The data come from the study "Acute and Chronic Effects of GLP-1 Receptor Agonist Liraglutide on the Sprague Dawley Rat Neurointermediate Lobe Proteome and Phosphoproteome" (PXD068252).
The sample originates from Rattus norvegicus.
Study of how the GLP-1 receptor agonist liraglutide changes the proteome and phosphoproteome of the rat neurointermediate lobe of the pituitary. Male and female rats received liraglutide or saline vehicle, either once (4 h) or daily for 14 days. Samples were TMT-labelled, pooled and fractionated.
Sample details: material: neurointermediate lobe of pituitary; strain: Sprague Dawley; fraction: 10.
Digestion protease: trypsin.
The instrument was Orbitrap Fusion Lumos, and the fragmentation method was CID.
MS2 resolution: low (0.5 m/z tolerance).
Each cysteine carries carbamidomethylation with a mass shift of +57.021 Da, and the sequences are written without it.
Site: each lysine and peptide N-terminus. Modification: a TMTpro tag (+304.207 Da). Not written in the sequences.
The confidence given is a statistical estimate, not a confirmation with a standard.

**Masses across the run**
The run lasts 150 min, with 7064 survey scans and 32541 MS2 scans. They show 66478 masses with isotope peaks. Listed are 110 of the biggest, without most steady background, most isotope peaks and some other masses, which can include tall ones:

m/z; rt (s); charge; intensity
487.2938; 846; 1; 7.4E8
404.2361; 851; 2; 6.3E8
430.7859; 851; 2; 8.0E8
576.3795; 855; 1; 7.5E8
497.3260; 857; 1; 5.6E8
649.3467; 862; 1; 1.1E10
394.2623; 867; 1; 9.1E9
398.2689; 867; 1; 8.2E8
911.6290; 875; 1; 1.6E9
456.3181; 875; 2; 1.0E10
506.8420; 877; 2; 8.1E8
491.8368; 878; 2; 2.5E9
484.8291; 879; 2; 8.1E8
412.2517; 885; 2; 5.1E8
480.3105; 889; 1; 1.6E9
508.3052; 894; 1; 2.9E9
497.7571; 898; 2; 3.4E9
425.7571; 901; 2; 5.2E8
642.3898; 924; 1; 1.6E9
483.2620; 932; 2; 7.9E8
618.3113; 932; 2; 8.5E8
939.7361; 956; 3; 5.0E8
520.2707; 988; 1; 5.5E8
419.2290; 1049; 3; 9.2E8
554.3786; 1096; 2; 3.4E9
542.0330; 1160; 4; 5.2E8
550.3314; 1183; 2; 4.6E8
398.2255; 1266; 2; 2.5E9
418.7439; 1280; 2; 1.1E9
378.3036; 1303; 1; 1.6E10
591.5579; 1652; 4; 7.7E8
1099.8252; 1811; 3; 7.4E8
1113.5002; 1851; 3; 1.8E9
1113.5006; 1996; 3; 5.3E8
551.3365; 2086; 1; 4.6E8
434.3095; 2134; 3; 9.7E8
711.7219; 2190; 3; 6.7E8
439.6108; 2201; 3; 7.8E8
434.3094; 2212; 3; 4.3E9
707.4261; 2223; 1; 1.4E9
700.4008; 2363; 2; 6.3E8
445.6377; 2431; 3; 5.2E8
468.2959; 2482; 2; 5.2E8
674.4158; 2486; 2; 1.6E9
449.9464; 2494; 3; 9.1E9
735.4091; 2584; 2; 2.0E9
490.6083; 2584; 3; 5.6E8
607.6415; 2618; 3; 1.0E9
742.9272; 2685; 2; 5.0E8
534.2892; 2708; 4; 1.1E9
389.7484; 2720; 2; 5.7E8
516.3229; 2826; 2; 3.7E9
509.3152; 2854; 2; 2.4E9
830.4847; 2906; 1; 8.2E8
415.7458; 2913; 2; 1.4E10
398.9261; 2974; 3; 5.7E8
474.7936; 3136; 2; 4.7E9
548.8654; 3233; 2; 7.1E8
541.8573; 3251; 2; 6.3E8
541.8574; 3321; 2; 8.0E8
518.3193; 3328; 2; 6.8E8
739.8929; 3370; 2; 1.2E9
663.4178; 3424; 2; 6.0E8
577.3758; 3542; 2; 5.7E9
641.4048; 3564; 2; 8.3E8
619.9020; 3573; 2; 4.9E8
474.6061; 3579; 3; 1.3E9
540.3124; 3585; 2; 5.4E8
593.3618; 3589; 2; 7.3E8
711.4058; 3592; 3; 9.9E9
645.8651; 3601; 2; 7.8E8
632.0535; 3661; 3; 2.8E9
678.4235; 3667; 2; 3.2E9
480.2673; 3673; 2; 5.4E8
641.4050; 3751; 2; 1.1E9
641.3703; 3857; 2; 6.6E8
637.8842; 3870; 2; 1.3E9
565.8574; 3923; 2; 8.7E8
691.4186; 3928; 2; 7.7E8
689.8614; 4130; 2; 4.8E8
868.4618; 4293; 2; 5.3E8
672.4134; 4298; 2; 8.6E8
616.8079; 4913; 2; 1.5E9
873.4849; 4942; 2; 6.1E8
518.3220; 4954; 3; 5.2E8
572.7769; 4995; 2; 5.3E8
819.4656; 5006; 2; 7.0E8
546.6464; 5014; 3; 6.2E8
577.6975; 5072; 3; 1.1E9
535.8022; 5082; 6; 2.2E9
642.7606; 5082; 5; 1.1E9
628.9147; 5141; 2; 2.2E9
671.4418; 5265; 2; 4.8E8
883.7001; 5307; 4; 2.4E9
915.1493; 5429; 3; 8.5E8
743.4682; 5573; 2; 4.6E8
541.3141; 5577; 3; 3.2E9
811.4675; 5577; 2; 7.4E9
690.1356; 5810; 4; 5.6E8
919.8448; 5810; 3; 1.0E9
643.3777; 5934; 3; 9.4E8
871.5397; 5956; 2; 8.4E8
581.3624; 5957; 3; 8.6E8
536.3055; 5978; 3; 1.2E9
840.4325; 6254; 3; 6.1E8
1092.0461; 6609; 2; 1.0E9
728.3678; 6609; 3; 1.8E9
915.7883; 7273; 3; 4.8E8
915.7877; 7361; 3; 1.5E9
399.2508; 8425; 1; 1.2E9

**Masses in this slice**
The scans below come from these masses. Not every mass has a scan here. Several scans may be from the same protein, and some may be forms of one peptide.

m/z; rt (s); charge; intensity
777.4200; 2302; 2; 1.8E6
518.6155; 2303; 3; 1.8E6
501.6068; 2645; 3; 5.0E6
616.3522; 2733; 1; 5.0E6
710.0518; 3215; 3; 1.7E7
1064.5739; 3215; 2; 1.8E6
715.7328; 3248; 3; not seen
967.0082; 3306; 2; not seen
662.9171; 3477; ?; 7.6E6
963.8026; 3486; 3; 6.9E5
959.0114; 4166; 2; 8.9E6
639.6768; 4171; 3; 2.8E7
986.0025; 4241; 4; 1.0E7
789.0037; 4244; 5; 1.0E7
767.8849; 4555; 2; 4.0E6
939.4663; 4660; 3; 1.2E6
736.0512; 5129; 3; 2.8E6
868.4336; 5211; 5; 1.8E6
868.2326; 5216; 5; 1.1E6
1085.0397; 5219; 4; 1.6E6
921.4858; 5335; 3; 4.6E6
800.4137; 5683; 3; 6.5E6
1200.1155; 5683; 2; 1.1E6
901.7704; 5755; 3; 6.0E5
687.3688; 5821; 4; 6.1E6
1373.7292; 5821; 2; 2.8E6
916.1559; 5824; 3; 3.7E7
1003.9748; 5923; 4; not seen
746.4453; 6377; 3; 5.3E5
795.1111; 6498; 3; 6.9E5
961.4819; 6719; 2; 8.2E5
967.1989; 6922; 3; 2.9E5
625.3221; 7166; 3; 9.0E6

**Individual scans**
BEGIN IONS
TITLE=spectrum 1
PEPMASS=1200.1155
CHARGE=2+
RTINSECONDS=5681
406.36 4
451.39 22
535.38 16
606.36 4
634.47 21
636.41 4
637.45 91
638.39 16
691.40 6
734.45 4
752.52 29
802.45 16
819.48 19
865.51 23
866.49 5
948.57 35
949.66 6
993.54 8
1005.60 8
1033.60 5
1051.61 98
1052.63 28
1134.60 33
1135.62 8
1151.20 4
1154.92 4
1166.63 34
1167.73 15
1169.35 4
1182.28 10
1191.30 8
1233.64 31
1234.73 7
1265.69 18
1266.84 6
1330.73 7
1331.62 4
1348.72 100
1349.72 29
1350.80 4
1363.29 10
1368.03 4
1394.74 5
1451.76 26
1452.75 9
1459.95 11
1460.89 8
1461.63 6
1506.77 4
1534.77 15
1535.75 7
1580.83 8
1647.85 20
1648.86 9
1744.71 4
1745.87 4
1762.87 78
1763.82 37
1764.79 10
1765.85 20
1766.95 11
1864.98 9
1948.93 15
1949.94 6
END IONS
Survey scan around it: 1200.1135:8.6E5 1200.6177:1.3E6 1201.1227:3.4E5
Potential peptides:
#1 TEVGQEGEVDWLDGEK [very strong]
From: A-kinase anchor protein 12 (Akap12, Q5QD51)
What each peak is:
| m/z | ion |
|---|---|
| 406.36 | b1 |
| 451.39 | y1 |
| 535.38 | b2 |
| 606.36 | a3 |
| 634.47 | b3 |
| 637.45 | y3 |
| 638.39 | y3 isotope |
| 691.40 | b4 |
| 734.45 | y4-H2O |
| 752.52 | y4 |
| 802.45 | b5-NH3 |
| 819.48 | b5 |
| 865.51 | y5 |
| 866.49 | y5 isotope |
| 948.57 | b6 |
| 949.66 | b6 isotope |
| 1005.60 | b7 |
| 1033.60 | y6-H2O |
| 1051.61 | y6 |
| 1052.63 | y6 isotope |
| 1134.60 | b8 |
| 1135.62 | b8 isotope |
| 1166.63 | y7 |
| 1167.73 | y7 isotope |
| 1191.30 | parent-H2O^2 |
| 1233.64 | b9 |
| 1234.73 | b9 isotope |
| 1265.69 | y8 |
| 1266.84 | y8 isotope |
| 1330.73 | b10-H2O |
| 1348.72 | b10 |
| 1349.72 | b10 isotope |
| 1394.74 | y9 |
| 1451.76 | y10 |
| 1452.75 | y10 isotope |
| 1506.77 | a11 |
| 1534.77 | b11 |
| 1535.75 | b11 isotope |
| 1580.83 | y11 |
| 1647.85 | b12 |
| 1648.86 | b12 isotope |
| 1762.87 | b13 |
| 1763.82 | b13 isotope |
| 1765.85 | y13 |
| 1766.95 | y13 isotope |
| 1864.98 | y14 |
| 1948.93 | b15 |
| 1949.94 | b15 isotope |

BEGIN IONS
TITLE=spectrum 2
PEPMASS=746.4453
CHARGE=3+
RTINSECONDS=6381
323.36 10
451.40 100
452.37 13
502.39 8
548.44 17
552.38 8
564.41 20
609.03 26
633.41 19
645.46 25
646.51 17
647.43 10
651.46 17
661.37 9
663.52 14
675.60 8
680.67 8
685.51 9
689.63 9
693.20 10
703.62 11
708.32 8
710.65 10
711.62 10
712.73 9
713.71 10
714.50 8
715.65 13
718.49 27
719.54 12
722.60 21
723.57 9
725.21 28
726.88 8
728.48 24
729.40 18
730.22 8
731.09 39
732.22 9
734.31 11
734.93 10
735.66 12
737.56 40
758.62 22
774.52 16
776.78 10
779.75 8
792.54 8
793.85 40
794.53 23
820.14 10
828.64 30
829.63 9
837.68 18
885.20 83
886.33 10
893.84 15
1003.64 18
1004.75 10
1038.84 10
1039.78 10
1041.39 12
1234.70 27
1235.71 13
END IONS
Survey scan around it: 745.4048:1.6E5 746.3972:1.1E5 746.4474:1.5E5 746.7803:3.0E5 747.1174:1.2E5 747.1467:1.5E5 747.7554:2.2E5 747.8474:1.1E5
Potential peptides:
#1 LGTLCGQSLPLAASLK [strong]
From: E3 ubiquitin-protein ligase UBR4 (Ubr4, Q2TL32)
What each peak is:
| m/z | ion |
|---|---|
| 451.40 | y1 |
| 452.37 | y1 isotope |
| 502.39 | y7^2 |
| 548.44 | a3 |
| 552.38 | b8-H2O^2 |
| 564.41 | y2 |
| 609.03 | b9-H2O^2 |
| 633.41 | y3-H2O |
| 651.46 | y3 |
| 722.60 | y4 |
| 723.57 | y4 isotope |
| 758.62 | b12^2 |
| 793.85 | b13^2 |
| 828.64 | b14-H2O^2 |
| 837.68 | b14^2 |
| 885.20 | b15-H2O^2 |
| 1003.64 | y7 |
| 1004.75 | y7 isotope |
| 1234.70 | b9 |
| 1235.71 | b9 isotope |

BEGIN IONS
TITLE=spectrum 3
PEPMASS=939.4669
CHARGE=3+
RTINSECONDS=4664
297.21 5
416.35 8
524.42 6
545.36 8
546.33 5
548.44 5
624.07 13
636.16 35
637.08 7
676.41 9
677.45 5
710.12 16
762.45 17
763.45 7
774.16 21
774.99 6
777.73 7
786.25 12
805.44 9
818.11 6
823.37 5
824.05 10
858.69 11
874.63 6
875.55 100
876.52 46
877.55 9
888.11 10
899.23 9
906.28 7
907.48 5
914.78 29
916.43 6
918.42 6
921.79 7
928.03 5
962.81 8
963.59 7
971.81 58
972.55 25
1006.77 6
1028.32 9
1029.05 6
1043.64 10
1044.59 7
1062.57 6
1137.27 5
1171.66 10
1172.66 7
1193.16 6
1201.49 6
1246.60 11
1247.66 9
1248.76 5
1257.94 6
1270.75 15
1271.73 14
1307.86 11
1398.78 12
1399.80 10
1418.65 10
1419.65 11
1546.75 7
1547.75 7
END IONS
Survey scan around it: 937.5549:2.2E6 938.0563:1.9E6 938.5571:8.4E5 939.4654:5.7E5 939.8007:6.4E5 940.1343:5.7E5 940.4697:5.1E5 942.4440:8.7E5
Potential peptides:
#1 QNSQLPAQVQN(+0.98)GPSQEEMEIQR [strong]
From: ENAH, actin regulator (Enah, A0A8I6GMP8)
What each peak is:
| m/z | ion |
|---|---|
| 416.35 | y3 |
| 545.36 | y4 |
| 624.07 | y10^2 |
| 636.16 | b9^2 |
| 676.41 | y5 |
| 677.45 | y5 isotope |
| 710.12 | y12^2 |
| 762.45 | b4 |
| 763.45 | b4 isotope |
| 774.16 | y13^2 |
| 786.25 | b12^2 |
| 805.44 | y6 |
| 823.37 | y14^2 |
| 875.55 | b5 |
| 876.52 | b5 isotope |
| 916.43 | y7-H2O |
| 971.81 | y17^2 |
| 972.55 | b6 |
| 1006.77 | b16^2 |
| 1028.32 | y18^2 |
| 1043.64 | b7 |
| 1171.66 | b8 |
| 1172.66 | b8 isotope |
| 1246.60 | y10 |
| 1247.66 | y10 isotope |
| 1270.75 | b9 |
| 1271.73 | b9 isotope |
| 1398.78 | b10 |
| 1399.80 | b10 isotope |
| 1418.65 | y12 |
| 1419.65 | y12 isotope |
| 1546.75 | y13 |
| 1547.75 | y13 isotope |

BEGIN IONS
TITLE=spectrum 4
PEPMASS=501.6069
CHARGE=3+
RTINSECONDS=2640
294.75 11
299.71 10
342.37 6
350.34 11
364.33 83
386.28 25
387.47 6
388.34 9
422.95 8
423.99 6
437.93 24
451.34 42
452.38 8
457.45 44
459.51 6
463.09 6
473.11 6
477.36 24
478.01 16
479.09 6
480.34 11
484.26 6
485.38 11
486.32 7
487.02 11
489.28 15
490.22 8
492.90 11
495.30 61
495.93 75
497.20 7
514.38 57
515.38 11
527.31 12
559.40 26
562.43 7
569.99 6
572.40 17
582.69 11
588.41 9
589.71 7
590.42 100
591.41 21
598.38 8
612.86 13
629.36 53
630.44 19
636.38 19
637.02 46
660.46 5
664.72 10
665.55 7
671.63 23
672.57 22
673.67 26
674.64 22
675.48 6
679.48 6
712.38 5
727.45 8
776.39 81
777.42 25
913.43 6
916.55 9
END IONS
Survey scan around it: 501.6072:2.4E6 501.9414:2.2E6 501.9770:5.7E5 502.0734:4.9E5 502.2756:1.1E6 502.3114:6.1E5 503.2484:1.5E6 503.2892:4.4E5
Potential peptides:
#1 ATLHFDQPNR [very strong]
From: RAB11-binding protein RELCH (Relch, A0A8I5ZRA1)
What each peak is:
| m/z | ion |
|---|---|
| 364.33 | b4^2 |
| 386.28 | y3 |
| 387.47 | y3 isotope |
| 437.93 | b5^2 |
| 457.45 | y7^2 |
| 477.36 | b2 |
| 495.30 | b6^2 |
| 497.20 | y4-NH3 |
| 514.38 | y4 |
| 515.38 | y4 isotope |
| 559.40 | b7^2 |
| 562.43 | a3 |
| 572.40 | b3-H2O |
| 590.42 | b3 |
| 591.41 | b3 isotope |
| 629.36 | y5 |
| 630.44 | y5 isotope |
| 727.45 | b4 |
| 776.39 | y6 |
| 777.42 | y6 isotope |
| 913.43 | y7 |

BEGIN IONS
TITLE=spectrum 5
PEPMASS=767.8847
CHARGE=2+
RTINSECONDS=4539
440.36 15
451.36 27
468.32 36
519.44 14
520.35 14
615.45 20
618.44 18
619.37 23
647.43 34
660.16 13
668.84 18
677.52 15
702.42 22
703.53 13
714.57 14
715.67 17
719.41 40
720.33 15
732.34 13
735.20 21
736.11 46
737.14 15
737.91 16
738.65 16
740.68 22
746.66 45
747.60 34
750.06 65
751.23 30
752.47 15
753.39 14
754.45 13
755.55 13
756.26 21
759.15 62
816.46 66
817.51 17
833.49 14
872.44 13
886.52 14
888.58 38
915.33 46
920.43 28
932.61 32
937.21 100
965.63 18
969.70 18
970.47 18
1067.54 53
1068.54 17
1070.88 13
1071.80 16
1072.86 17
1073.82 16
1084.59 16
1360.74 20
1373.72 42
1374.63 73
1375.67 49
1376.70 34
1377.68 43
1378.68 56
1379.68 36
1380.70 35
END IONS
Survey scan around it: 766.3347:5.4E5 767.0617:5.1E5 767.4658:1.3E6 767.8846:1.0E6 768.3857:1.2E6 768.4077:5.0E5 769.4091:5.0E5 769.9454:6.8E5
Potential peptides:
#1 YFSNPGNFER [very strong]
From: RAB11-binding protein RELCH (Relch, A0A8I5ZRA1)
What each peak is:
| m/z | ion |
|---|---|
| 440.36 | a1 |
| 451.36 | y3 |
| 468.32 | b1 |
| 615.45 | b2 |
| 702.42 | b3 |
| 703.53 | b3 isotope |
| 719.41 | y6 |
| 720.33 | y6 isotope |
| 759.15 | parent-H2O^2 |
| 816.46 | b4 |
| 817.51 | b4 isotope |
| 833.49 | y7 |
| 920.43 | y8 |
| 970.47 | b6 |
| 1067.54 | y9 |
| 1068.54 | y9 isotope |
| 1084.59 | b7 |
| 1360.74 | b9 |

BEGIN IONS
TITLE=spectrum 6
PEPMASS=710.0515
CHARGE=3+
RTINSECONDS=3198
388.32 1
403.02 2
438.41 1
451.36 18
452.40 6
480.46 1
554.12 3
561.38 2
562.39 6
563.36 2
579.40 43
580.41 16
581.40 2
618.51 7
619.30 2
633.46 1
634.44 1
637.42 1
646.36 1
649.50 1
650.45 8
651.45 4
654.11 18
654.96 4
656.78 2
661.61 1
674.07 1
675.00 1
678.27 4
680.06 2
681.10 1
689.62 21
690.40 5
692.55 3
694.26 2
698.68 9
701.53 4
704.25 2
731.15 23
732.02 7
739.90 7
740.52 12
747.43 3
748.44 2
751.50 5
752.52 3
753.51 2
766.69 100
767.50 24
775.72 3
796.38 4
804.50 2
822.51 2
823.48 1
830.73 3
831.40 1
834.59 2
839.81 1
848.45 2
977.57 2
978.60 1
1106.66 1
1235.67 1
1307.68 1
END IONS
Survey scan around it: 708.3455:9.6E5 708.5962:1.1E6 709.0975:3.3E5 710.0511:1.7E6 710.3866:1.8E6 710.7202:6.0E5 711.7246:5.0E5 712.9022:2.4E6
Potential peptides:
#1 QSQVTEEEAATAQK [very strong]
From: A-kinase anchor protein 12 (Akap12, Q5QD51)
What each peak is:
| m/z | ion |
|---|---|
| 451.36 | y1 |
| 452.40 | y1 isotope |
| 561.38 | y2-H2O |
| 562.39 | y2-NH3 |
| 563.36 | y2-NH3 isotope |
| 579.40 | y2 |
| 580.41 | y2 isotope |
| 618.51 | b8^2 |
| 650.45 | y3 |
| 651.45 | y3 isotope |
| 654.11 | b9^2 |
| 689.62 | b10^2 |
| 731.15 | b11-H2O^2 |
| 739.90 | b11^2 |
| 747.43 | b4 |
| 748.44 | b4 isotope |
| 751.50 | y4 |
| 766.69 | b12-H2O^2 |
| 804.50 | y5-H2O |
| 822.51 | y5 |
| 823.48 | y5 isotope |
| 977.57 | b6 |
| 978.60 | b6 isotope |

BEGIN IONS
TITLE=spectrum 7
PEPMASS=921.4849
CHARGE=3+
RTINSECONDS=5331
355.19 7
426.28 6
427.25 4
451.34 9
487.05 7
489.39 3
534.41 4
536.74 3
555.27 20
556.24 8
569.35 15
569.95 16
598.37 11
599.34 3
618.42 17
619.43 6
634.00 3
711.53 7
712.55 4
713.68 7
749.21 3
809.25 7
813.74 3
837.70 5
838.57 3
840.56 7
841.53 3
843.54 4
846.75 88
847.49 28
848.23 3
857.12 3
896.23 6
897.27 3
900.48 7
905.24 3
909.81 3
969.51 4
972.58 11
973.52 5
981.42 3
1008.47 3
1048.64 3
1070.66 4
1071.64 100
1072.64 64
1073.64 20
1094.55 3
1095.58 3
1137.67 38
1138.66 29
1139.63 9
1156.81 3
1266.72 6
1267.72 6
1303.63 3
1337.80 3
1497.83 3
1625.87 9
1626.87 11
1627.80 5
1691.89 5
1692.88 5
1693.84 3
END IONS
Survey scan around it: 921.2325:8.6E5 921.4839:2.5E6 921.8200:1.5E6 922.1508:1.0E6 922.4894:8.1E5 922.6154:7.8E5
Potential peptides:
#1 LAEPQEVPQEAEPAEELM(+15.99)K [very strong]
From: A-kinase anchor protein 12 (Akap12, Q5QD51)
What each peak is:
| m/z | ion |
|---|---|
| 451.34 | y1 |
| 489.39 | b2 |
| 569.35 | y7^2 |
| 598.37 | y2 |
| 599.34 | y2 isotope |
| 618.42 | b3 |
| 619.43 | b3 isotope |
| 634.00 | y8^2 |
| 711.53 | y3 |
| 712.55 | y3 isotope |
| 840.56 | y4 |
| 841.53 | y4 isotope |
| 843.54 | b5 |
| 846.75 | y12^2 |
| 896.23 | y13^2 |
| 969.51 | y5 |
| 972.58 | b6 |
| 973.52 | b6 isotope |
| 1071.64 | b7 |
| 1072.64 | b7 isotope |
| 1137.67 | y7 |
| 1138.66 | y7 isotope |
| 1156.81 | b18^2 |
| 1266.72 | y8 |
| 1267.72 | y8 isotope |
| 1337.80 | y9 |
| 1625.87 | b12 |
| 1691.89 | y12 |
| 1692.88 | y12 isotope |

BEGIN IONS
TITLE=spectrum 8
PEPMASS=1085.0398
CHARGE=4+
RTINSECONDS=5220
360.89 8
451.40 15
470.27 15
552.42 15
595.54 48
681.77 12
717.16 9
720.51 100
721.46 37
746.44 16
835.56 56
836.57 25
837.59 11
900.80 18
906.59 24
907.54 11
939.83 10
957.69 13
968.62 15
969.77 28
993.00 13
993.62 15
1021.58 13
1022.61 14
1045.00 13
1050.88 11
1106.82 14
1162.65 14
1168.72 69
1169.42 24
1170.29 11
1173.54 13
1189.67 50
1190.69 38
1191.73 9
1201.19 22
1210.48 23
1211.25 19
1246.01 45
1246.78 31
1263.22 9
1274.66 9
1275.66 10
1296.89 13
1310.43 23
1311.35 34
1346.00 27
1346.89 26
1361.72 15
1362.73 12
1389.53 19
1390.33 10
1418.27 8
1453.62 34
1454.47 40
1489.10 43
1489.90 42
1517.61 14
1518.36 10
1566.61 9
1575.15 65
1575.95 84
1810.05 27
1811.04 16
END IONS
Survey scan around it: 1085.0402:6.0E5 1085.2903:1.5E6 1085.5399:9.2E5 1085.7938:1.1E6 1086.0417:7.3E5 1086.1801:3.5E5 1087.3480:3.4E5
Potential peptides:
#1 SPEQPAGSDTPSELVLSGHGPAAEASGAAGDPADADPATK [strong]
From: A-kinase anchor protein 12 (Akap12, Q5QD51)
What each peak is:
| m/z | ion |
|---|---|
| 360.89 | y4^2 |
| 451.40 | y1 |
| 552.42 | y2 |
| 595.54 | y9^2 |
| 717.16 | y12^2 |
| 720.51 | y4 |
| 721.46 | y4 isotope |
| 746.44 | b4 |
| 835.56 | y5 |
| 836.57 | y5 isotope |
| 906.59 | y6 |
| 907.54 | y6 isotope |
| 1021.58 | y7 |
| 1169.42 | y23^2 |
| 1173.54 | b9 |
| 1189.67 | y9 |
| 1190.69 | y9 isotope |
| 1201.19 | b22-H2O^2 |
| 1210.48 | b22^2 |
| 1246.01 | b23^2 |
| 1274.66 | b10 |
| 1310.43 | b24^2 or y26-H2O^2 |
| 1346.00 | b25^2 |
| 1361.72 | y11 |
| 1362.73 | y11 isotope |
| 1389.53 | b26^2 |
| 1453.62 | b28^2 |
| 1489.10 | b29^2 |
| 1517.61 | b30^2 |
| 1575.15 | b31^2 |

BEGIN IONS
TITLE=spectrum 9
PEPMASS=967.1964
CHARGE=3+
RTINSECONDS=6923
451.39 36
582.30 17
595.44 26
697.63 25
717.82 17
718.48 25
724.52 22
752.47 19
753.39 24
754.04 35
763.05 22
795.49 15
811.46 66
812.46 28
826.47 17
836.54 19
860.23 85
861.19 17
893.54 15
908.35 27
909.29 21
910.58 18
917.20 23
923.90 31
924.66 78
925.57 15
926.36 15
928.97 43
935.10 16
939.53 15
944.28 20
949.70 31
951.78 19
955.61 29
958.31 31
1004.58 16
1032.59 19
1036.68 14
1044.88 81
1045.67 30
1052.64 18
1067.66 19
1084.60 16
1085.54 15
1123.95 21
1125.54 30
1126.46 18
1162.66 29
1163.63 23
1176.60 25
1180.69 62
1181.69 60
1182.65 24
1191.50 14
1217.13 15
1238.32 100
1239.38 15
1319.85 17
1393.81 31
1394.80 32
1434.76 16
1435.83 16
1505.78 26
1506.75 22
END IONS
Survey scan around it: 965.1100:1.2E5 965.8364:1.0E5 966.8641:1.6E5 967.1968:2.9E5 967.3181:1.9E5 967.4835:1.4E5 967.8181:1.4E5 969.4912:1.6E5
Potential peptides:
#1 ITNFEASLPDINNLQISEGSK picked at isotope +1 [very strong]
From: FRY microtubule binding protein (Fry, A0A096MKB4)
What each peak is:
| m/z | ion |
|---|---|
| 451.39 | y1 |
| 595.44 | y3 |
| 697.63 | y10^2 |
| 724.52 | y4 |
| 752.47 | a4 |
| 753.39 | b11^2 |
| 754.04 | y11^2 |
| 811.46 | y5 |
| 812.46 | y5 isotope |
| 860.23 | y13^2 |
| 923.90 | b14^2 |
| 924.66 | y6 |
| 925.57 | y6 isotope |
| 1044.88 | b16^2 |
| 1052.64 | y7 |
| 1067.66 | b7 |
| 1162.66 | b8-H2O |
| 1180.69 | b8 |
| 1393.81 | y10 |
| 1394.80 | y10 isotope |
| 1505.78 | b11 |
| 1506.75 | b11 isotope |

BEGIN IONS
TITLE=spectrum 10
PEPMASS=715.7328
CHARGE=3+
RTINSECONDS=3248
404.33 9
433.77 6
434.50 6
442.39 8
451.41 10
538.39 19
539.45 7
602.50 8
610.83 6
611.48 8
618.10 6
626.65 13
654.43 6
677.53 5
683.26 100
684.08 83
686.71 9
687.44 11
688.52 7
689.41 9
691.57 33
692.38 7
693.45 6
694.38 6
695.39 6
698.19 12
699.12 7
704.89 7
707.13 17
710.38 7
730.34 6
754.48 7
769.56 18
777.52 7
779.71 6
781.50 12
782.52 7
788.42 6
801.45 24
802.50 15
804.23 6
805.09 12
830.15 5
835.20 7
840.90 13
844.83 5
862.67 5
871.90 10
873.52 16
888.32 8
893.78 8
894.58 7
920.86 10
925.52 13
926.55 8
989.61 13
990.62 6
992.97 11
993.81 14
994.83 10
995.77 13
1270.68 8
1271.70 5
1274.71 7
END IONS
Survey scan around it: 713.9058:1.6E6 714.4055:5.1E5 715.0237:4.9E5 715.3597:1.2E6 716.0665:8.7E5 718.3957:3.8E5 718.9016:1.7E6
Potential peptides:
#1 VPGETHPTQLAGDSK [very strong]
From: BAI1-associated protein 3 (Baiap3, A0ABK0LCH6)
What each peak is:
| m/z | ion |
|---|---|
| 404.33 | b1 |
| 451.41 | y1 |
| 538.39 | y2 |
| 539.45 | y2 isotope |
| 610.83 | y9^2 |
| 626.65 | b9^2 |
| 683.26 | b10^2 |
| 687.44 | b4 |
| 710.38 | y4 |
| 781.50 | y5 |
| 782.52 | y5 isotope |
| 788.42 | b5 |
| 871.90 | y14^2 |
| 925.52 | b6 |
| 926.55 | b6 isotope |

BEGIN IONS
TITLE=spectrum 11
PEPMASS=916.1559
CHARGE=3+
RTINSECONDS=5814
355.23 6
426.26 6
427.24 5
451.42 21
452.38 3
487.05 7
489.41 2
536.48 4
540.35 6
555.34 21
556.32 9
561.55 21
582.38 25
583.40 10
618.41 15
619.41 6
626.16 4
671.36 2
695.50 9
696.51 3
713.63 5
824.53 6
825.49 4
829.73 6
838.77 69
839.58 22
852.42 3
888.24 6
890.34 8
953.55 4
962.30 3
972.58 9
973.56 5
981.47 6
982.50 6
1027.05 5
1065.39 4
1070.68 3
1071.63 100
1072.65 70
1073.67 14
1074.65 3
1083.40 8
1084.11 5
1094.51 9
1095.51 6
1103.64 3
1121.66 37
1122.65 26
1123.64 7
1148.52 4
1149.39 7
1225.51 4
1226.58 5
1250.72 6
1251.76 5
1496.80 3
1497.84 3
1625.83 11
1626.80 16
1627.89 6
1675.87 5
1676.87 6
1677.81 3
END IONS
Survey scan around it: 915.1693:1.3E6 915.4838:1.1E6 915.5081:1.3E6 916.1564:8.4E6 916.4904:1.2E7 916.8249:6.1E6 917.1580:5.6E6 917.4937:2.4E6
Against scan 7, this peptide measures about 15.99 Da lighter. The peaks in common include scan 7's b2, b3, b6, b7, b12 and y1. Shifted by that mass, divided by the ion's charge: that scan's b18^2 to 1148.52, y2 to 582.38, y3 to 695.50, y4 to 824.53, y5 to 953.55.
Potential peptides:
#1 LAEPQEVPQEAEPAEELMK [very strong]
From: A-kinase anchor protein 12 (Akap12, Q5QD51)
What each peak is:
| m/z | ion |
|---|---|
| 451.42 | y1 |
| 452.38 | y1 isotope |
| 489.41 | b2 |
| 561.55 | y7^2 |
| 582.38 | y2 |
| 583.40 | y2 isotope |
| 618.41 | b3 |
| 619.41 | b3 isotope |
| 695.50 | y3 |
| 696.51 | y3 isotope |
| 713.63 | b10^2 |
| 824.53 | y4 |
| 838.77 | y12^2 |
| 888.24 | y13^2 |
| 953.55 | y5 |
| 972.58 | b6 |
| 973.56 | b6 isotope |
| 1071.63 | b7 |
| 1072.65 | b7 isotope |
| 1083.40 | b17^2 |
| 1103.64 | y7-H2O |
| 1121.66 | y7 |
| 1122.65 | y7 isotope |
| 1148.52 | b18^2 |
| 1250.72 | y8 |
| 1251.76 | y8 isotope |
| 1496.80 | b11 |
| 1497.84 | b11 isotope |
| 1625.83 | b12 |
| 1675.87 | y12 |
| 1676.87 | y12 isotope |

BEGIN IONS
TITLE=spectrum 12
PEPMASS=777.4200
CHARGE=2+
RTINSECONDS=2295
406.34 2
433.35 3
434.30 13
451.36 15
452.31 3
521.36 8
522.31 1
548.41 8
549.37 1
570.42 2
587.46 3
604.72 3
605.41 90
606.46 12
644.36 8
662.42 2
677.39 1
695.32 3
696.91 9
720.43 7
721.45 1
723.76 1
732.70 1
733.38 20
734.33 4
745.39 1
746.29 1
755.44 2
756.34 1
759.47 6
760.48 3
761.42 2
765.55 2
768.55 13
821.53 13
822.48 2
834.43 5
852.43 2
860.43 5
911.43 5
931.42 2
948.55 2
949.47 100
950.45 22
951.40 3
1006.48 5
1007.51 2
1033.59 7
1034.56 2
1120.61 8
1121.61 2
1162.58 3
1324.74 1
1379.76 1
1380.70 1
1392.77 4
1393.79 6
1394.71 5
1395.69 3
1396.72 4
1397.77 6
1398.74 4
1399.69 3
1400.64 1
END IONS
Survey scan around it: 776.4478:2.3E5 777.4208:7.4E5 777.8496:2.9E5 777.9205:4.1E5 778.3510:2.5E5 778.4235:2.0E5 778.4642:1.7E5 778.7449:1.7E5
Potential peptides:
#1 ESPDTN(+0.98)GPK [very strong]
From: A-kinase anchor protein 12 (Akap12, Q5QD51)
What each peak is:
| m/z | ion |
|---|---|
| 433.35 | y1-H2O |
| 434.30 | b1 |
| 451.36 | y1 |
| 452.31 | y1 isotope |
| 521.36 | b2 |
| 522.31 | b2 isotope |
| 548.41 | y2 |
| 549.37 | y2 isotope |
| 587.46 | y3-H2O |
| 605.41 | y3 |
| 606.46 | y3 isotope |
| 720.43 | y4 |
| 721.45 | y4 isotope |
| 733.38 | b4 |
| 734.33 | b4 isotope |
| 768.55 | parent-H2O^2 |
| 821.53 | y5 |
| 822.48 | y5 isotope |
| 834.43 | b5 |
| 931.42 | b6-H2O |
| 949.47 | b6 |
| 950.45 | b6 isotope |
| 1006.48 | b7 |
| 1007.51 | b7 isotope |
| 1033.59 | y7 |
| 1034.56 | y7 isotope |
| 1120.61 | y8 |
| 1121.61 | y8 isotope |

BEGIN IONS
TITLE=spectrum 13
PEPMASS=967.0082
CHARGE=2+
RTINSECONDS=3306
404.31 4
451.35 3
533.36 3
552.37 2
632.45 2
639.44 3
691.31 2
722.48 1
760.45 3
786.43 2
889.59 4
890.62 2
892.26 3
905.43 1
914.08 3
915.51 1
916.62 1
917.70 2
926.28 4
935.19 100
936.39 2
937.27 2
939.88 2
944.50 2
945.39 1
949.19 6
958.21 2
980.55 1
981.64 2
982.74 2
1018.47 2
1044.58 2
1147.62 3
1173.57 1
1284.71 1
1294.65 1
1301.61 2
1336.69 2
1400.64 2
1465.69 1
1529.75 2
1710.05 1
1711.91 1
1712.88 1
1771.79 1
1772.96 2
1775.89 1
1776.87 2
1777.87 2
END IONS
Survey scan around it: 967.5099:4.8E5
Potential peptides:
#1 VEVQEEEM(+15.99)STK [very strong]
From: A-kinase anchor protein 12 (Akap12, Q5QD51)
What each peak is:
| m/z | ion |
|---|---|
| 404.31 | b1 |
| 451.35 | y1 |
| 533.36 | b2 |
| 552.37 | y2 |
| 632.45 | b3 |
| 639.44 | y3 |
| 760.45 | b4 |
| 786.43 | y4 |
| 889.59 | b5 |
| 890.62 | b5 isotope |
| 958.21 | parent-H2O^2 |
| 1147.62 | b7 |
| 1294.65 | b8 |
| 1529.75 | y10 |

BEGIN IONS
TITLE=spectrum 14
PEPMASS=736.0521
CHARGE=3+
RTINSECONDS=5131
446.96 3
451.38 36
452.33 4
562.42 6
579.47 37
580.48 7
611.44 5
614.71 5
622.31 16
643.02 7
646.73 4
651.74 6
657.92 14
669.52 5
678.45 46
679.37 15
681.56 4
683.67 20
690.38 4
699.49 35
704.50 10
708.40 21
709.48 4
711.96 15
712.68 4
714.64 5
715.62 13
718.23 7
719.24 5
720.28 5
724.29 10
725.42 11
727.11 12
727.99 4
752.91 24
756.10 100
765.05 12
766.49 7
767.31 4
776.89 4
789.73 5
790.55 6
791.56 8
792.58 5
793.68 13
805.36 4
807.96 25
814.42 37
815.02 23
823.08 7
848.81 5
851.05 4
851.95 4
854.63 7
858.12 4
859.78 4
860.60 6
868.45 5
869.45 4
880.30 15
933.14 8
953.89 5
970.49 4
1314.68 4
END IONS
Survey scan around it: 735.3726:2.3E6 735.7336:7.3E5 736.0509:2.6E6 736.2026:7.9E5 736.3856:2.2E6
Potential peptides:
#1 EEDYESDAATIVQK [very strong]
From: E3 ubiquitin-protein ligase UBR4 (Ubr4, Q2TL32)
What each peak is:
| m/z | ion |
|---|---|
| 451.38 | y1 |
| 452.33 | y1 isotope |
| 562.42 | y2-NH3 |
| 579.47 | y2 |
| 580.48 | y2 isotope |
| 622.31 | b8^2 |
| 657.92 | b9^2 |
| 678.45 | y3 |
| 679.37 | y3 isotope |
| 683.67 | y10^2 |
| 699.49 | b10-H2O^2 |
| 708.40 | b10^2 |
| 756.10 | b11-H2O^2 or y11-H2O^2 |
| 765.05 | b11^2 or y11^2 |
| 791.56 | y4 |
| 792.58 | y4 isotope |
| 814.42 | b12^2 |
| 970.49 | b5 |
| 1314.68 | b9 |

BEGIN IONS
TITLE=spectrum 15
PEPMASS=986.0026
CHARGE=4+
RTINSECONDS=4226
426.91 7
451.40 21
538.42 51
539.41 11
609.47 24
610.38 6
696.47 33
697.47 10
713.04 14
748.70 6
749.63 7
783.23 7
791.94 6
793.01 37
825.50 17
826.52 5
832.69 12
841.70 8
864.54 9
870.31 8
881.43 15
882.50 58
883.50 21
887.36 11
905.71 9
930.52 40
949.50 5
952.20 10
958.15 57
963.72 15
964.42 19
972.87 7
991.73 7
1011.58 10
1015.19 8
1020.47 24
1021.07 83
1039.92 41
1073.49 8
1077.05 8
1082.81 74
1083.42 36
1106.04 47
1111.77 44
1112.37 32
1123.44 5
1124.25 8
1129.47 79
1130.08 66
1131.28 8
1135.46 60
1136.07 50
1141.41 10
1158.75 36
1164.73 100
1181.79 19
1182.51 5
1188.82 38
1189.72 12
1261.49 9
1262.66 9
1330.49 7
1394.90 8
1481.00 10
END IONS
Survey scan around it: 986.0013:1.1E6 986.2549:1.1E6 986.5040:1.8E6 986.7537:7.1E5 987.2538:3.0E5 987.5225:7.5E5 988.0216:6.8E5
Potential peptides:
#1 KDEGEGAEASVGAGDHQEPSVETAVGESASK [very strong]
From: A-kinase anchor protein 12 (Akap12, Q5QD51)
What each peak is:
| m/z | ion |
|---|---|
| 426.91 | b2^2 |
| 451.40 | y1 |
| 538.42 | y2 |
| 539.41 | y2 isotope |
| 609.47 | y3 |
| 610.38 | y3 isotope |
| 696.47 | y4 |
| 697.47 | y4 isotope |
| 713.04 | b8^2 |
| 791.94 | b10^2 |
| 793.01 | b18^3 |
| 825.50 | y5 |
| 826.52 | y5 isotope |
| 841.70 | b11^2 |
| 864.54 | y6-H2O |
| 870.31 | b12^2 |
| 882.50 | y6 |
| 883.50 | y6 isotope |
| 887.36 | b21^3 |
| 905.71 | b13^2 |
| 930.52 | b22^3 |
| 963.72 | b3-H2O or y7-H2O |
| 991.73 | b15^2 |
| 1039.92 | b26^3 |
| 1082.81 | b27^3 |
| 1111.77 | b28^3 |
| 1124.25 | b17^2 |
| 1135.46 | b29^3 |
| 1188.82 | b18^2 |
| 1330.49 | b21^2 |
| 1394.90 | b22^2 |
| 1481.00 | y28^2 or b24^2 |

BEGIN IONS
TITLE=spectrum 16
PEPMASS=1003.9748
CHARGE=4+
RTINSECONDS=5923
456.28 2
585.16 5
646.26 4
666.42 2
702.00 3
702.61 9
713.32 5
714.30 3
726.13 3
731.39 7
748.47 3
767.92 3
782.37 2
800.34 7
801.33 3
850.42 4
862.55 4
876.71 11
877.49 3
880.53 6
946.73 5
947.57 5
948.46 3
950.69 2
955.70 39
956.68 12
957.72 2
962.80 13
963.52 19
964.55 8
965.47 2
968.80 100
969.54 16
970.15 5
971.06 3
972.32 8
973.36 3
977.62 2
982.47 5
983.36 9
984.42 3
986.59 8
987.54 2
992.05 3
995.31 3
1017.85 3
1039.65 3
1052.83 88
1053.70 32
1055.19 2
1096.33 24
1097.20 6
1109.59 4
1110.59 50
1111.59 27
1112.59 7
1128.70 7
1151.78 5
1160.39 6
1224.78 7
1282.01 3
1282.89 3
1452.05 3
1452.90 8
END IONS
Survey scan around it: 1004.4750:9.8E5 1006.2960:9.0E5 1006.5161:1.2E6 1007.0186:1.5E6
Potential peptides:
#1 DSLDDLFPNEDEQSPAPSPGGGDVAAQHGGYEIPAR [strong]
From: Kinesin light chain (Klc2, A0A8I5Y868)
What each peak is:
| m/z | ion |
|---|---|
| 456.28 | y4 |
| 748.47 | y6 |
| 850.42 | b5 |
| 862.55 | y8 |
| 876.71 | y18^2 |
| 955.70 | b14^2 |
| 963.52 | b6 |
| 964.55 | b6 isotope |
| 968.80 | y20^2 or y29^3 |
| 982.47 | y9-NH3 |
| 1052.83 | y22^2 |
| 1096.33 | y23^2 |
| 1109.59 | y10-H2O |
| 1110.59 | b7 |
| 1111.59 | b7 isotope |
| 1224.78 | y25^2 |
| 1282.01 | y26^2 |

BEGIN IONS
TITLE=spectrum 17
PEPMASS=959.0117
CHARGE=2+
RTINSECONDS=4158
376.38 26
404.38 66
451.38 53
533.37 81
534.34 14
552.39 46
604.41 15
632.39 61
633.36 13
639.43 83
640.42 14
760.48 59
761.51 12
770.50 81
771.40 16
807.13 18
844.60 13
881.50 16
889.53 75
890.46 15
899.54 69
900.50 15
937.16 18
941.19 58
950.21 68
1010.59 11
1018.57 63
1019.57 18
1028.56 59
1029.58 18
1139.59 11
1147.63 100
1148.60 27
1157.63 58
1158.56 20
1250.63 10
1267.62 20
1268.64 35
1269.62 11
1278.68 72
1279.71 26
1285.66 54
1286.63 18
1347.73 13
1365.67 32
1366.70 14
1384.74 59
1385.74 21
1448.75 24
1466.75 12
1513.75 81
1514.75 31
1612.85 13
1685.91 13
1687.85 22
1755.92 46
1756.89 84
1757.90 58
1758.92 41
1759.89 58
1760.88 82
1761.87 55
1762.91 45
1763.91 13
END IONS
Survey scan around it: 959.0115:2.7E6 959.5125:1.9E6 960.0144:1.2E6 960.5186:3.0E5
Relative to scan 13, the neutral mass is about 15.99 Da lighter. The peaks in common include scan 13's b2, b3, b4, b5, b7, y1, y2 and y3. Moved by the same mass: that scan's b8 to 1278.68, y4 to 770.50, y10 to 1513.75.
Potential peptides:
#1 VEVQEEEMSTK [very strong]
From: A-kinase anchor protein 12 (Akap12, Q5QD51)
What each peak is:
| m/z | ion |
|---|---|
| 376.38 | a1 |
| 404.38 | b1 |
| 451.38 | y1 |
| 533.37 | b2 |
| 534.34 | b2 isotope |
| 552.39 | y2 |
| 604.41 | a3 |
| 632.39 | b3 |
| 633.36 | b3 isotope |
| 639.43 | y3 |
| 640.42 | y3 isotope |
| 760.48 | b4 |
| 761.51 | b4 isotope |
| 770.50 | y4 |
| 771.40 | y4 isotope |
| 881.50 | y5-H2O |
| 889.53 | b5 |
| 890.46 | b5 isotope |
| 899.54 | y5 |
| 900.50 | y5 isotope |
| 950.21 | parent-H2O^2 |
| 1010.59 | y6-H2O |
| 1018.57 | b6 |
| 1019.57 | b6 isotope |
| 1028.56 | y6 |
| 1029.58 | y6 isotope |
| 1139.59 | y7-H2O |
| 1147.63 | b7 |
| 1148.60 | b7 isotope |
| 1157.63 | y7 |
| 1158.56 | y7 isotope |
| 1250.63 | a8 |
| 1267.62 | y8-H2O |
| 1278.68 | b8 |
| 1279.71 | b8 isotope |
| 1285.66 | y8 |
| 1286.63 | y8 isotope |
| 1347.73 | b9-H2O |
| 1365.67 | b9 |
| 1384.74 | y9 |
| 1385.74 | y9 isotope |
| 1448.75 | b10-H2O |
| 1466.75 | b10 |
| 1513.75 | y10 |
| 1514.75 | y10 isotope |

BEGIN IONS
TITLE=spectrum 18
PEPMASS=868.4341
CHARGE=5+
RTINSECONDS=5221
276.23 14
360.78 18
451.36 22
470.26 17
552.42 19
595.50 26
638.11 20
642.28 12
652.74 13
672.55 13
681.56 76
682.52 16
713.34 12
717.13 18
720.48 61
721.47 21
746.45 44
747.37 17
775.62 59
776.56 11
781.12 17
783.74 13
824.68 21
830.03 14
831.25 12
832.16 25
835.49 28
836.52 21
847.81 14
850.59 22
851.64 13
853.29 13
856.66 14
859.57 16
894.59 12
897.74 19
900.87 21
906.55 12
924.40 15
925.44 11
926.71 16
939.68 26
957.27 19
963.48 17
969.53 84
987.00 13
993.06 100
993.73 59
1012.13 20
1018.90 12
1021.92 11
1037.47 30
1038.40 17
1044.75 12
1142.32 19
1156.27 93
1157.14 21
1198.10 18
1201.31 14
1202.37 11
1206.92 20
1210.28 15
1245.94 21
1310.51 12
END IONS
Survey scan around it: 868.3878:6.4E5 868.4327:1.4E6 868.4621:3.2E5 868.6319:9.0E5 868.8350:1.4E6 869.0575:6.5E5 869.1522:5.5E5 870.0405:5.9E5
Potential peptides:
#1 SPEQPAGSDTPSELVLSGHGPAAEASGAAGDPADADPATK picked at isotope +1 [strong]
From: A-kinase anchor protein 12 (Akap12, Q5QD51)
What each peak is:
| m/z | ion |
|---|---|
| 360.78 | y4^2 |
| 451.36 | y1 |
| 552.42 | y2 |
| 595.50 | y9^2 |
| 681.56 | y11^2 |
| 717.13 | y12^2 |
| 720.48 | y4 |
| 721.47 | y4 isotope |
| 746.45 | b4 |
| 747.37 | b4 isotope |
| 781.12 | y14^2 |
| 824.68 | y15^2 |
| 835.49 | y5 |
| 906.55 | y6 |
| 1198.10 | y36^3 |
| 1201.31 | b22-H2O^2 |
| 1210.28 | b22^2 |
| 1245.94 | b23^2 |

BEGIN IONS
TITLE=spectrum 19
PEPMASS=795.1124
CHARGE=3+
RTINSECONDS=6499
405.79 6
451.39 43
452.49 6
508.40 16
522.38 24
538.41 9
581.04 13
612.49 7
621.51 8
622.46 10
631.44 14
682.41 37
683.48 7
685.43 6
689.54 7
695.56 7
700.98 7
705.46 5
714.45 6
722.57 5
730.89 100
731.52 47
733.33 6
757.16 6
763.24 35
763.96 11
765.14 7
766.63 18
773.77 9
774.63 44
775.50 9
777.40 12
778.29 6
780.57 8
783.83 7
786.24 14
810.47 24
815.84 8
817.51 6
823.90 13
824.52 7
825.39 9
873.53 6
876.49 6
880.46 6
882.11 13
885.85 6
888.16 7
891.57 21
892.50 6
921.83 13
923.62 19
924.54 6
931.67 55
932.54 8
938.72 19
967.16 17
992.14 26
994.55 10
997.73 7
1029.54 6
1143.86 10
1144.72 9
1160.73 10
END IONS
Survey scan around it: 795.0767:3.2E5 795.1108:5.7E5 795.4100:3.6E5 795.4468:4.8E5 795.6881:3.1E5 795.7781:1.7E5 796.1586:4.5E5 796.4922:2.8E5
Potential peptides:
#1 SALLQDDITQAIQCAK [very strong]
From: Lysozyme C-1 (Lyz1, P00697) (or a close relative)
What each peak is:
| m/z | ion |
|---|---|
| 405.79 | y4^2 |
| 451.39 | y1 |
| 452.49 | y1 isotope |
| 522.38 | y2 |
| 581.04 | b8^2 |
| 612.49 | y8^2 |
| 622.46 | b9-H2O^2 |
| 631.44 | b9^2 |
| 682.41 | y3 |
| 683.48 | y3 isotope |
| 689.54 | b4 |
| 695.56 | b10^2 |
| 730.89 | b11^2 |
| 783.83 | y11^2 |
| 810.47 | y4 |
| 817.51 | b5 |
| 923.62 | y5 |
| 924.54 | y5 isotope |
| 931.67 | b14^2 |
| 967.16 | b15^2 |
| 994.55 | y6 |
| 1029.54 | b7-H2O |
| 1160.73 | b8 |

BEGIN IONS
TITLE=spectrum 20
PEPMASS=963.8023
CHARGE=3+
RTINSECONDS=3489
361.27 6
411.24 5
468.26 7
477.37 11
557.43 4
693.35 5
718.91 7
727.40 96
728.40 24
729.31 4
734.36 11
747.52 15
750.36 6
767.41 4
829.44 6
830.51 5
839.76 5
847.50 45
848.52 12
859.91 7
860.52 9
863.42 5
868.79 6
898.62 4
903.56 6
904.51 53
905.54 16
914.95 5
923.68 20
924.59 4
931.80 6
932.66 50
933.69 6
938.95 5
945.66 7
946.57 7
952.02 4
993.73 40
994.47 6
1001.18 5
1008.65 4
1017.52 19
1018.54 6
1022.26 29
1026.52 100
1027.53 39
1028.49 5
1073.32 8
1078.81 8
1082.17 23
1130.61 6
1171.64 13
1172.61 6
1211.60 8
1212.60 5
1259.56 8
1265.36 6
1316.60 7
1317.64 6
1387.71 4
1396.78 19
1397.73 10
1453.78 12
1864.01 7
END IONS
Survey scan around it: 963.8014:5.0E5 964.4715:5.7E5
Potential peptides:
#1 GDP(+15.99)GSLGPP(+15.99)GPQGPQGQP(+15.99)GEP(+15.99)GPVGER [moderate]
From: Scavenger receptor class A, member 3 (Scara3, D3ZPA7), if the peptide is right
What each peak is:
| m/z | ion |
|---|---|
| 361.27 | y3 |
| 477.37 | b2 |
| 557.43 | y5 |
| 727.40 | y7 |
| 728.40 | y7 isotope |
| 734.36 | b5 |
| 747.52 | y15^2 |
| 829.44 | b6-H2O |
| 847.50 | b6 |
| 848.52 | b6 isotope |
| 904.51 | b7 |
| 905.54 | b7 isotope |
| 923.68 | b17-H2O^2 |
| 932.66 | b17^2 |
| 993.73 | y20^2 |
| 1017.52 | b19^2 |
| 1022.26 | y21^2 |
| 1026.52 | y10 |
| 1027.53 | y10 isotope |
| 1073.32 | b20-H2O^2 |
| 1078.81 | y22^2 |
| 1082.17 | b20^2 |
| 1171.64 | b10 |
| 1172.61 | b10 isotope |
| 1211.60 | y12 |
| 1212.60 | y12 isotope |
| 1265.36 | b24^2 |
| 1396.78 | b12 |
| 1397.73 | b12 isotope |
| 1453.78 | b13 |
| 1864.01 | b17 |

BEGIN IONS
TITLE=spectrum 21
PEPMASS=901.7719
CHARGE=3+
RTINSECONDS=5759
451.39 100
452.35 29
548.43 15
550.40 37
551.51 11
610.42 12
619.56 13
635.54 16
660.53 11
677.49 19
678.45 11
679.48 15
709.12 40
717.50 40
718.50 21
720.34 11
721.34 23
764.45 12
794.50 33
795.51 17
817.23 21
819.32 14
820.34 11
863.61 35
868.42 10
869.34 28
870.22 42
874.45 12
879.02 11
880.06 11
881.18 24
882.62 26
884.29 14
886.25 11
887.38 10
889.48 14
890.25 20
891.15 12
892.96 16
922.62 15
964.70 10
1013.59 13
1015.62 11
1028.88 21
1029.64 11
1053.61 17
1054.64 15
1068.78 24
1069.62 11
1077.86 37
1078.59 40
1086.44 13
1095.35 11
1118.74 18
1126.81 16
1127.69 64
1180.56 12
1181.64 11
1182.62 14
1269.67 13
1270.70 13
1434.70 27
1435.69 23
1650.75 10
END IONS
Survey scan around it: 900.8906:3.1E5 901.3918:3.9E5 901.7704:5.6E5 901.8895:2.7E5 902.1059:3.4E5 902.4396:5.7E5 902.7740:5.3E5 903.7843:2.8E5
Potential peptides:
#1 SATLSS(+79.97)TDSTVSEMQDEVK [weak]
#2 SATLSSTDS(+79.97)TVSEMQDEVK [very weak]
#3 SATLSST(+79.97)DSTVSEMQDEVK [very weak]
#4 SATLS(+79.97)STDSTVSEMQDEVK [very weak]
Localization is not certain.
From: A-kinase anchor protein 12 (Akap12, Q5QD51)
What each peak is (first sequence):
| m/z | ion |
|---|---|
| 451.39 | y1 |
| 452.35 | y1 isotope |
| 550.40 | y2 |
| 551.51 | y2 isotope |
| 619.56 | b10-H3PO4^2 |
| 635.54 | y8^2 |
| 677.49 | b4 |
| 679.48 | y3 |
| 709.12 | b11-H2O^2 |
| 764.45 | b5 |
| 794.50 | y4 |
| 795.51 | y4 isotope |
| 869.34 | parent-H3PO4^3 |
| 882.62 | b14-H2O^2 |
| 922.62 | y5 |
| 1053.61 | y6 |
| 1077.86 | b17^2 or b18-H3PO4^2 |
| 1182.62 | y7 |
| 1269.67 | y8 |
| 1434.70 | b11 |
| 1435.69 | b11 isotope |
| 1650.75 | b13 |

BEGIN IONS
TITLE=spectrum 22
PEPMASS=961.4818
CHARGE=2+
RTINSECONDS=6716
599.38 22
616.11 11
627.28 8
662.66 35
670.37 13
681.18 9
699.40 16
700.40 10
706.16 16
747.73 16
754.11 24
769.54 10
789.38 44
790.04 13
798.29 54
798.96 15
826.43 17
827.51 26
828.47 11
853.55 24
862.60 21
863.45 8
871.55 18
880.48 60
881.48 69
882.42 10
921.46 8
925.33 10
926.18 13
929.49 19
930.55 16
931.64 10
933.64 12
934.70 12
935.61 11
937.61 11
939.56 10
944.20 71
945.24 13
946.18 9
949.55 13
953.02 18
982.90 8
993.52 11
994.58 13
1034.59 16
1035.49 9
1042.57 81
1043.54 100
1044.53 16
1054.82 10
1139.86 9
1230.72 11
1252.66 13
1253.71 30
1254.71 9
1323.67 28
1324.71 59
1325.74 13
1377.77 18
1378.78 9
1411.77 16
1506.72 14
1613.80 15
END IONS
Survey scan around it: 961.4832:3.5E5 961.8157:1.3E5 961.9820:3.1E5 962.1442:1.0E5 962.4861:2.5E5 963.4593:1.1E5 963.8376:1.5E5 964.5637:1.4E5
Potential peptides:
#1 FDTTCLPLASTTQY [very strong]
From: Dysferlin (Dysf, A0A0G2K7B6)
What each peak is:
| m/z | ion |
|---|---|
| 599.38 | y5 |
| 670.37 | y6 |
| 769.54 | b4 |
| 880.48 | y8 |
| 929.49 | b5 |
| 993.52 | y9 |
| 1042.57 | b6 |
| 1252.66 | b8 |
| 1323.67 | b9 |

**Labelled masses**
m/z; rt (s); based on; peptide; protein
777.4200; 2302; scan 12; ESPDTN(+0.98)GPK; Akap12
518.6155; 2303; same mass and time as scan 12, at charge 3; ESPDTN(+0.98)GPK; Akap12
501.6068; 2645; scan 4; ATLHFDQPNR; Relch
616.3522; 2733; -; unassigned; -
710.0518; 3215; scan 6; QSQVTEEEAATAQK; Akap12
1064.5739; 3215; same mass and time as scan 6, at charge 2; QSQVTEEEAATAQK; Akap12
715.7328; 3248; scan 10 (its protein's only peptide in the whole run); VPGETHPTQLAGDSK; Baiap3 (rests on one peptide)
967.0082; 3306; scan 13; VEVQEEEM(+15.99)STK; Akap12
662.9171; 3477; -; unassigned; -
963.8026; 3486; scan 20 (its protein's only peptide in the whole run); GDP(+15.99)GSLGPP(+15.99)GPQGPQGQP(+15.99)GEP(+15.99)GPVGER (uncertain); Scara3, if the peptide is right (rests on one peptide)
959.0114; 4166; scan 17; VEVQEEEMSTK; Akap12
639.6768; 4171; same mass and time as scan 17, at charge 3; VEVQEEEMSTK; Akap12
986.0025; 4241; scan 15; KDEGEGAEASVGAGDHQEPSVETAVGESASK; Akap12
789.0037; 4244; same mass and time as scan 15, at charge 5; KDEGEGAEASVGAGDHQEPSVETAVGESASK; Akap12
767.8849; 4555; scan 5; YFSNPGNFER; Relch
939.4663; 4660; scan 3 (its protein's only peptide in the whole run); QNSQLPAQVQN(+0.98)GPSQEEMEIQR; Enah (rests on one peptide)
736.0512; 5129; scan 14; EEDYESDAATIVQK; Ubr4
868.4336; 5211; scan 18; SPEQPAGSDTPSELVLSGHGPAAEASGAAGDPADADPATK picked at isotope +1; Akap12
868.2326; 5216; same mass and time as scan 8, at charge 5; SPEQPAGSDTPSELVLSGHGPAAEASGAAGDPADADPATK; Akap12
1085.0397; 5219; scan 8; SPEQPAGSDTPSELVLSGHGPAAEASGAAGDPADADPATK; Akap12
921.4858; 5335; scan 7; LAEPQEVPQEAEPAEELM(+15.99)K; Akap12
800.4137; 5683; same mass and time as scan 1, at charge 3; TEVGQEGEVDWLDGEK; Akap12
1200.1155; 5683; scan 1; TEVGQEGEVDWLDGEK; Akap12
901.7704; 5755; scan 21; SATLSS(+79.97)TDSTVSEMQDEVK (site uncertain); Akap12
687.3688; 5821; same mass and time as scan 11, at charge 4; LAEPQEVPQEAEPAEELMK; Akap12
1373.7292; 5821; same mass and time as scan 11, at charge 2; LAEPQEVPQEAEPAEELMK; Akap12
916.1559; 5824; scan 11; LAEPQEVPQEAEPAEELMK; Akap12
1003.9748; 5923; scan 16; DSLDDLFPNEDEQSPAPSPGGGDVAAQHGGYEIPAR; Klc2
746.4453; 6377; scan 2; LGTLCGQSLPLAASLK; Ubr4
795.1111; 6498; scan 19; SALLQDDITQAIQCAK; Lyz1 (or a close relative)
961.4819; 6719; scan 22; FDTTCLPLASTTQY; Dysf
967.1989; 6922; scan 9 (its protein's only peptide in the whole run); ITNFEASLPDINNLQISEGSK picked at isotope +1; Fry (rests on one peptide)
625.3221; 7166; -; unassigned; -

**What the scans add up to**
- Scans 1, 6, 7, 8, 11, 12, 13, 15, 17, 18 and 21: 8 peptides of A-kinase anchor protein 12 (Akap12, Q5QD51). These scans cover residues 11-50, 185-215, 433-451, 627-645, 1173-1186, 1229-1244, 1636-1644 and 1654-1664 of its 1687 residues.
- Scans 2 and 14: 2 peptides of E3 ubiquitin-protein ligase UBR4 (Ubr4, Q2TL32). These scans cover residues 367-380 and 1271-1286 of its 5194 residues.
- Scans 4 and 5: 2 peptides of RAB11-binding protein RELCH (Relch, A0A8I5ZRA1). These scans cover residues 130-139 and 476-485 of its 1226 residues.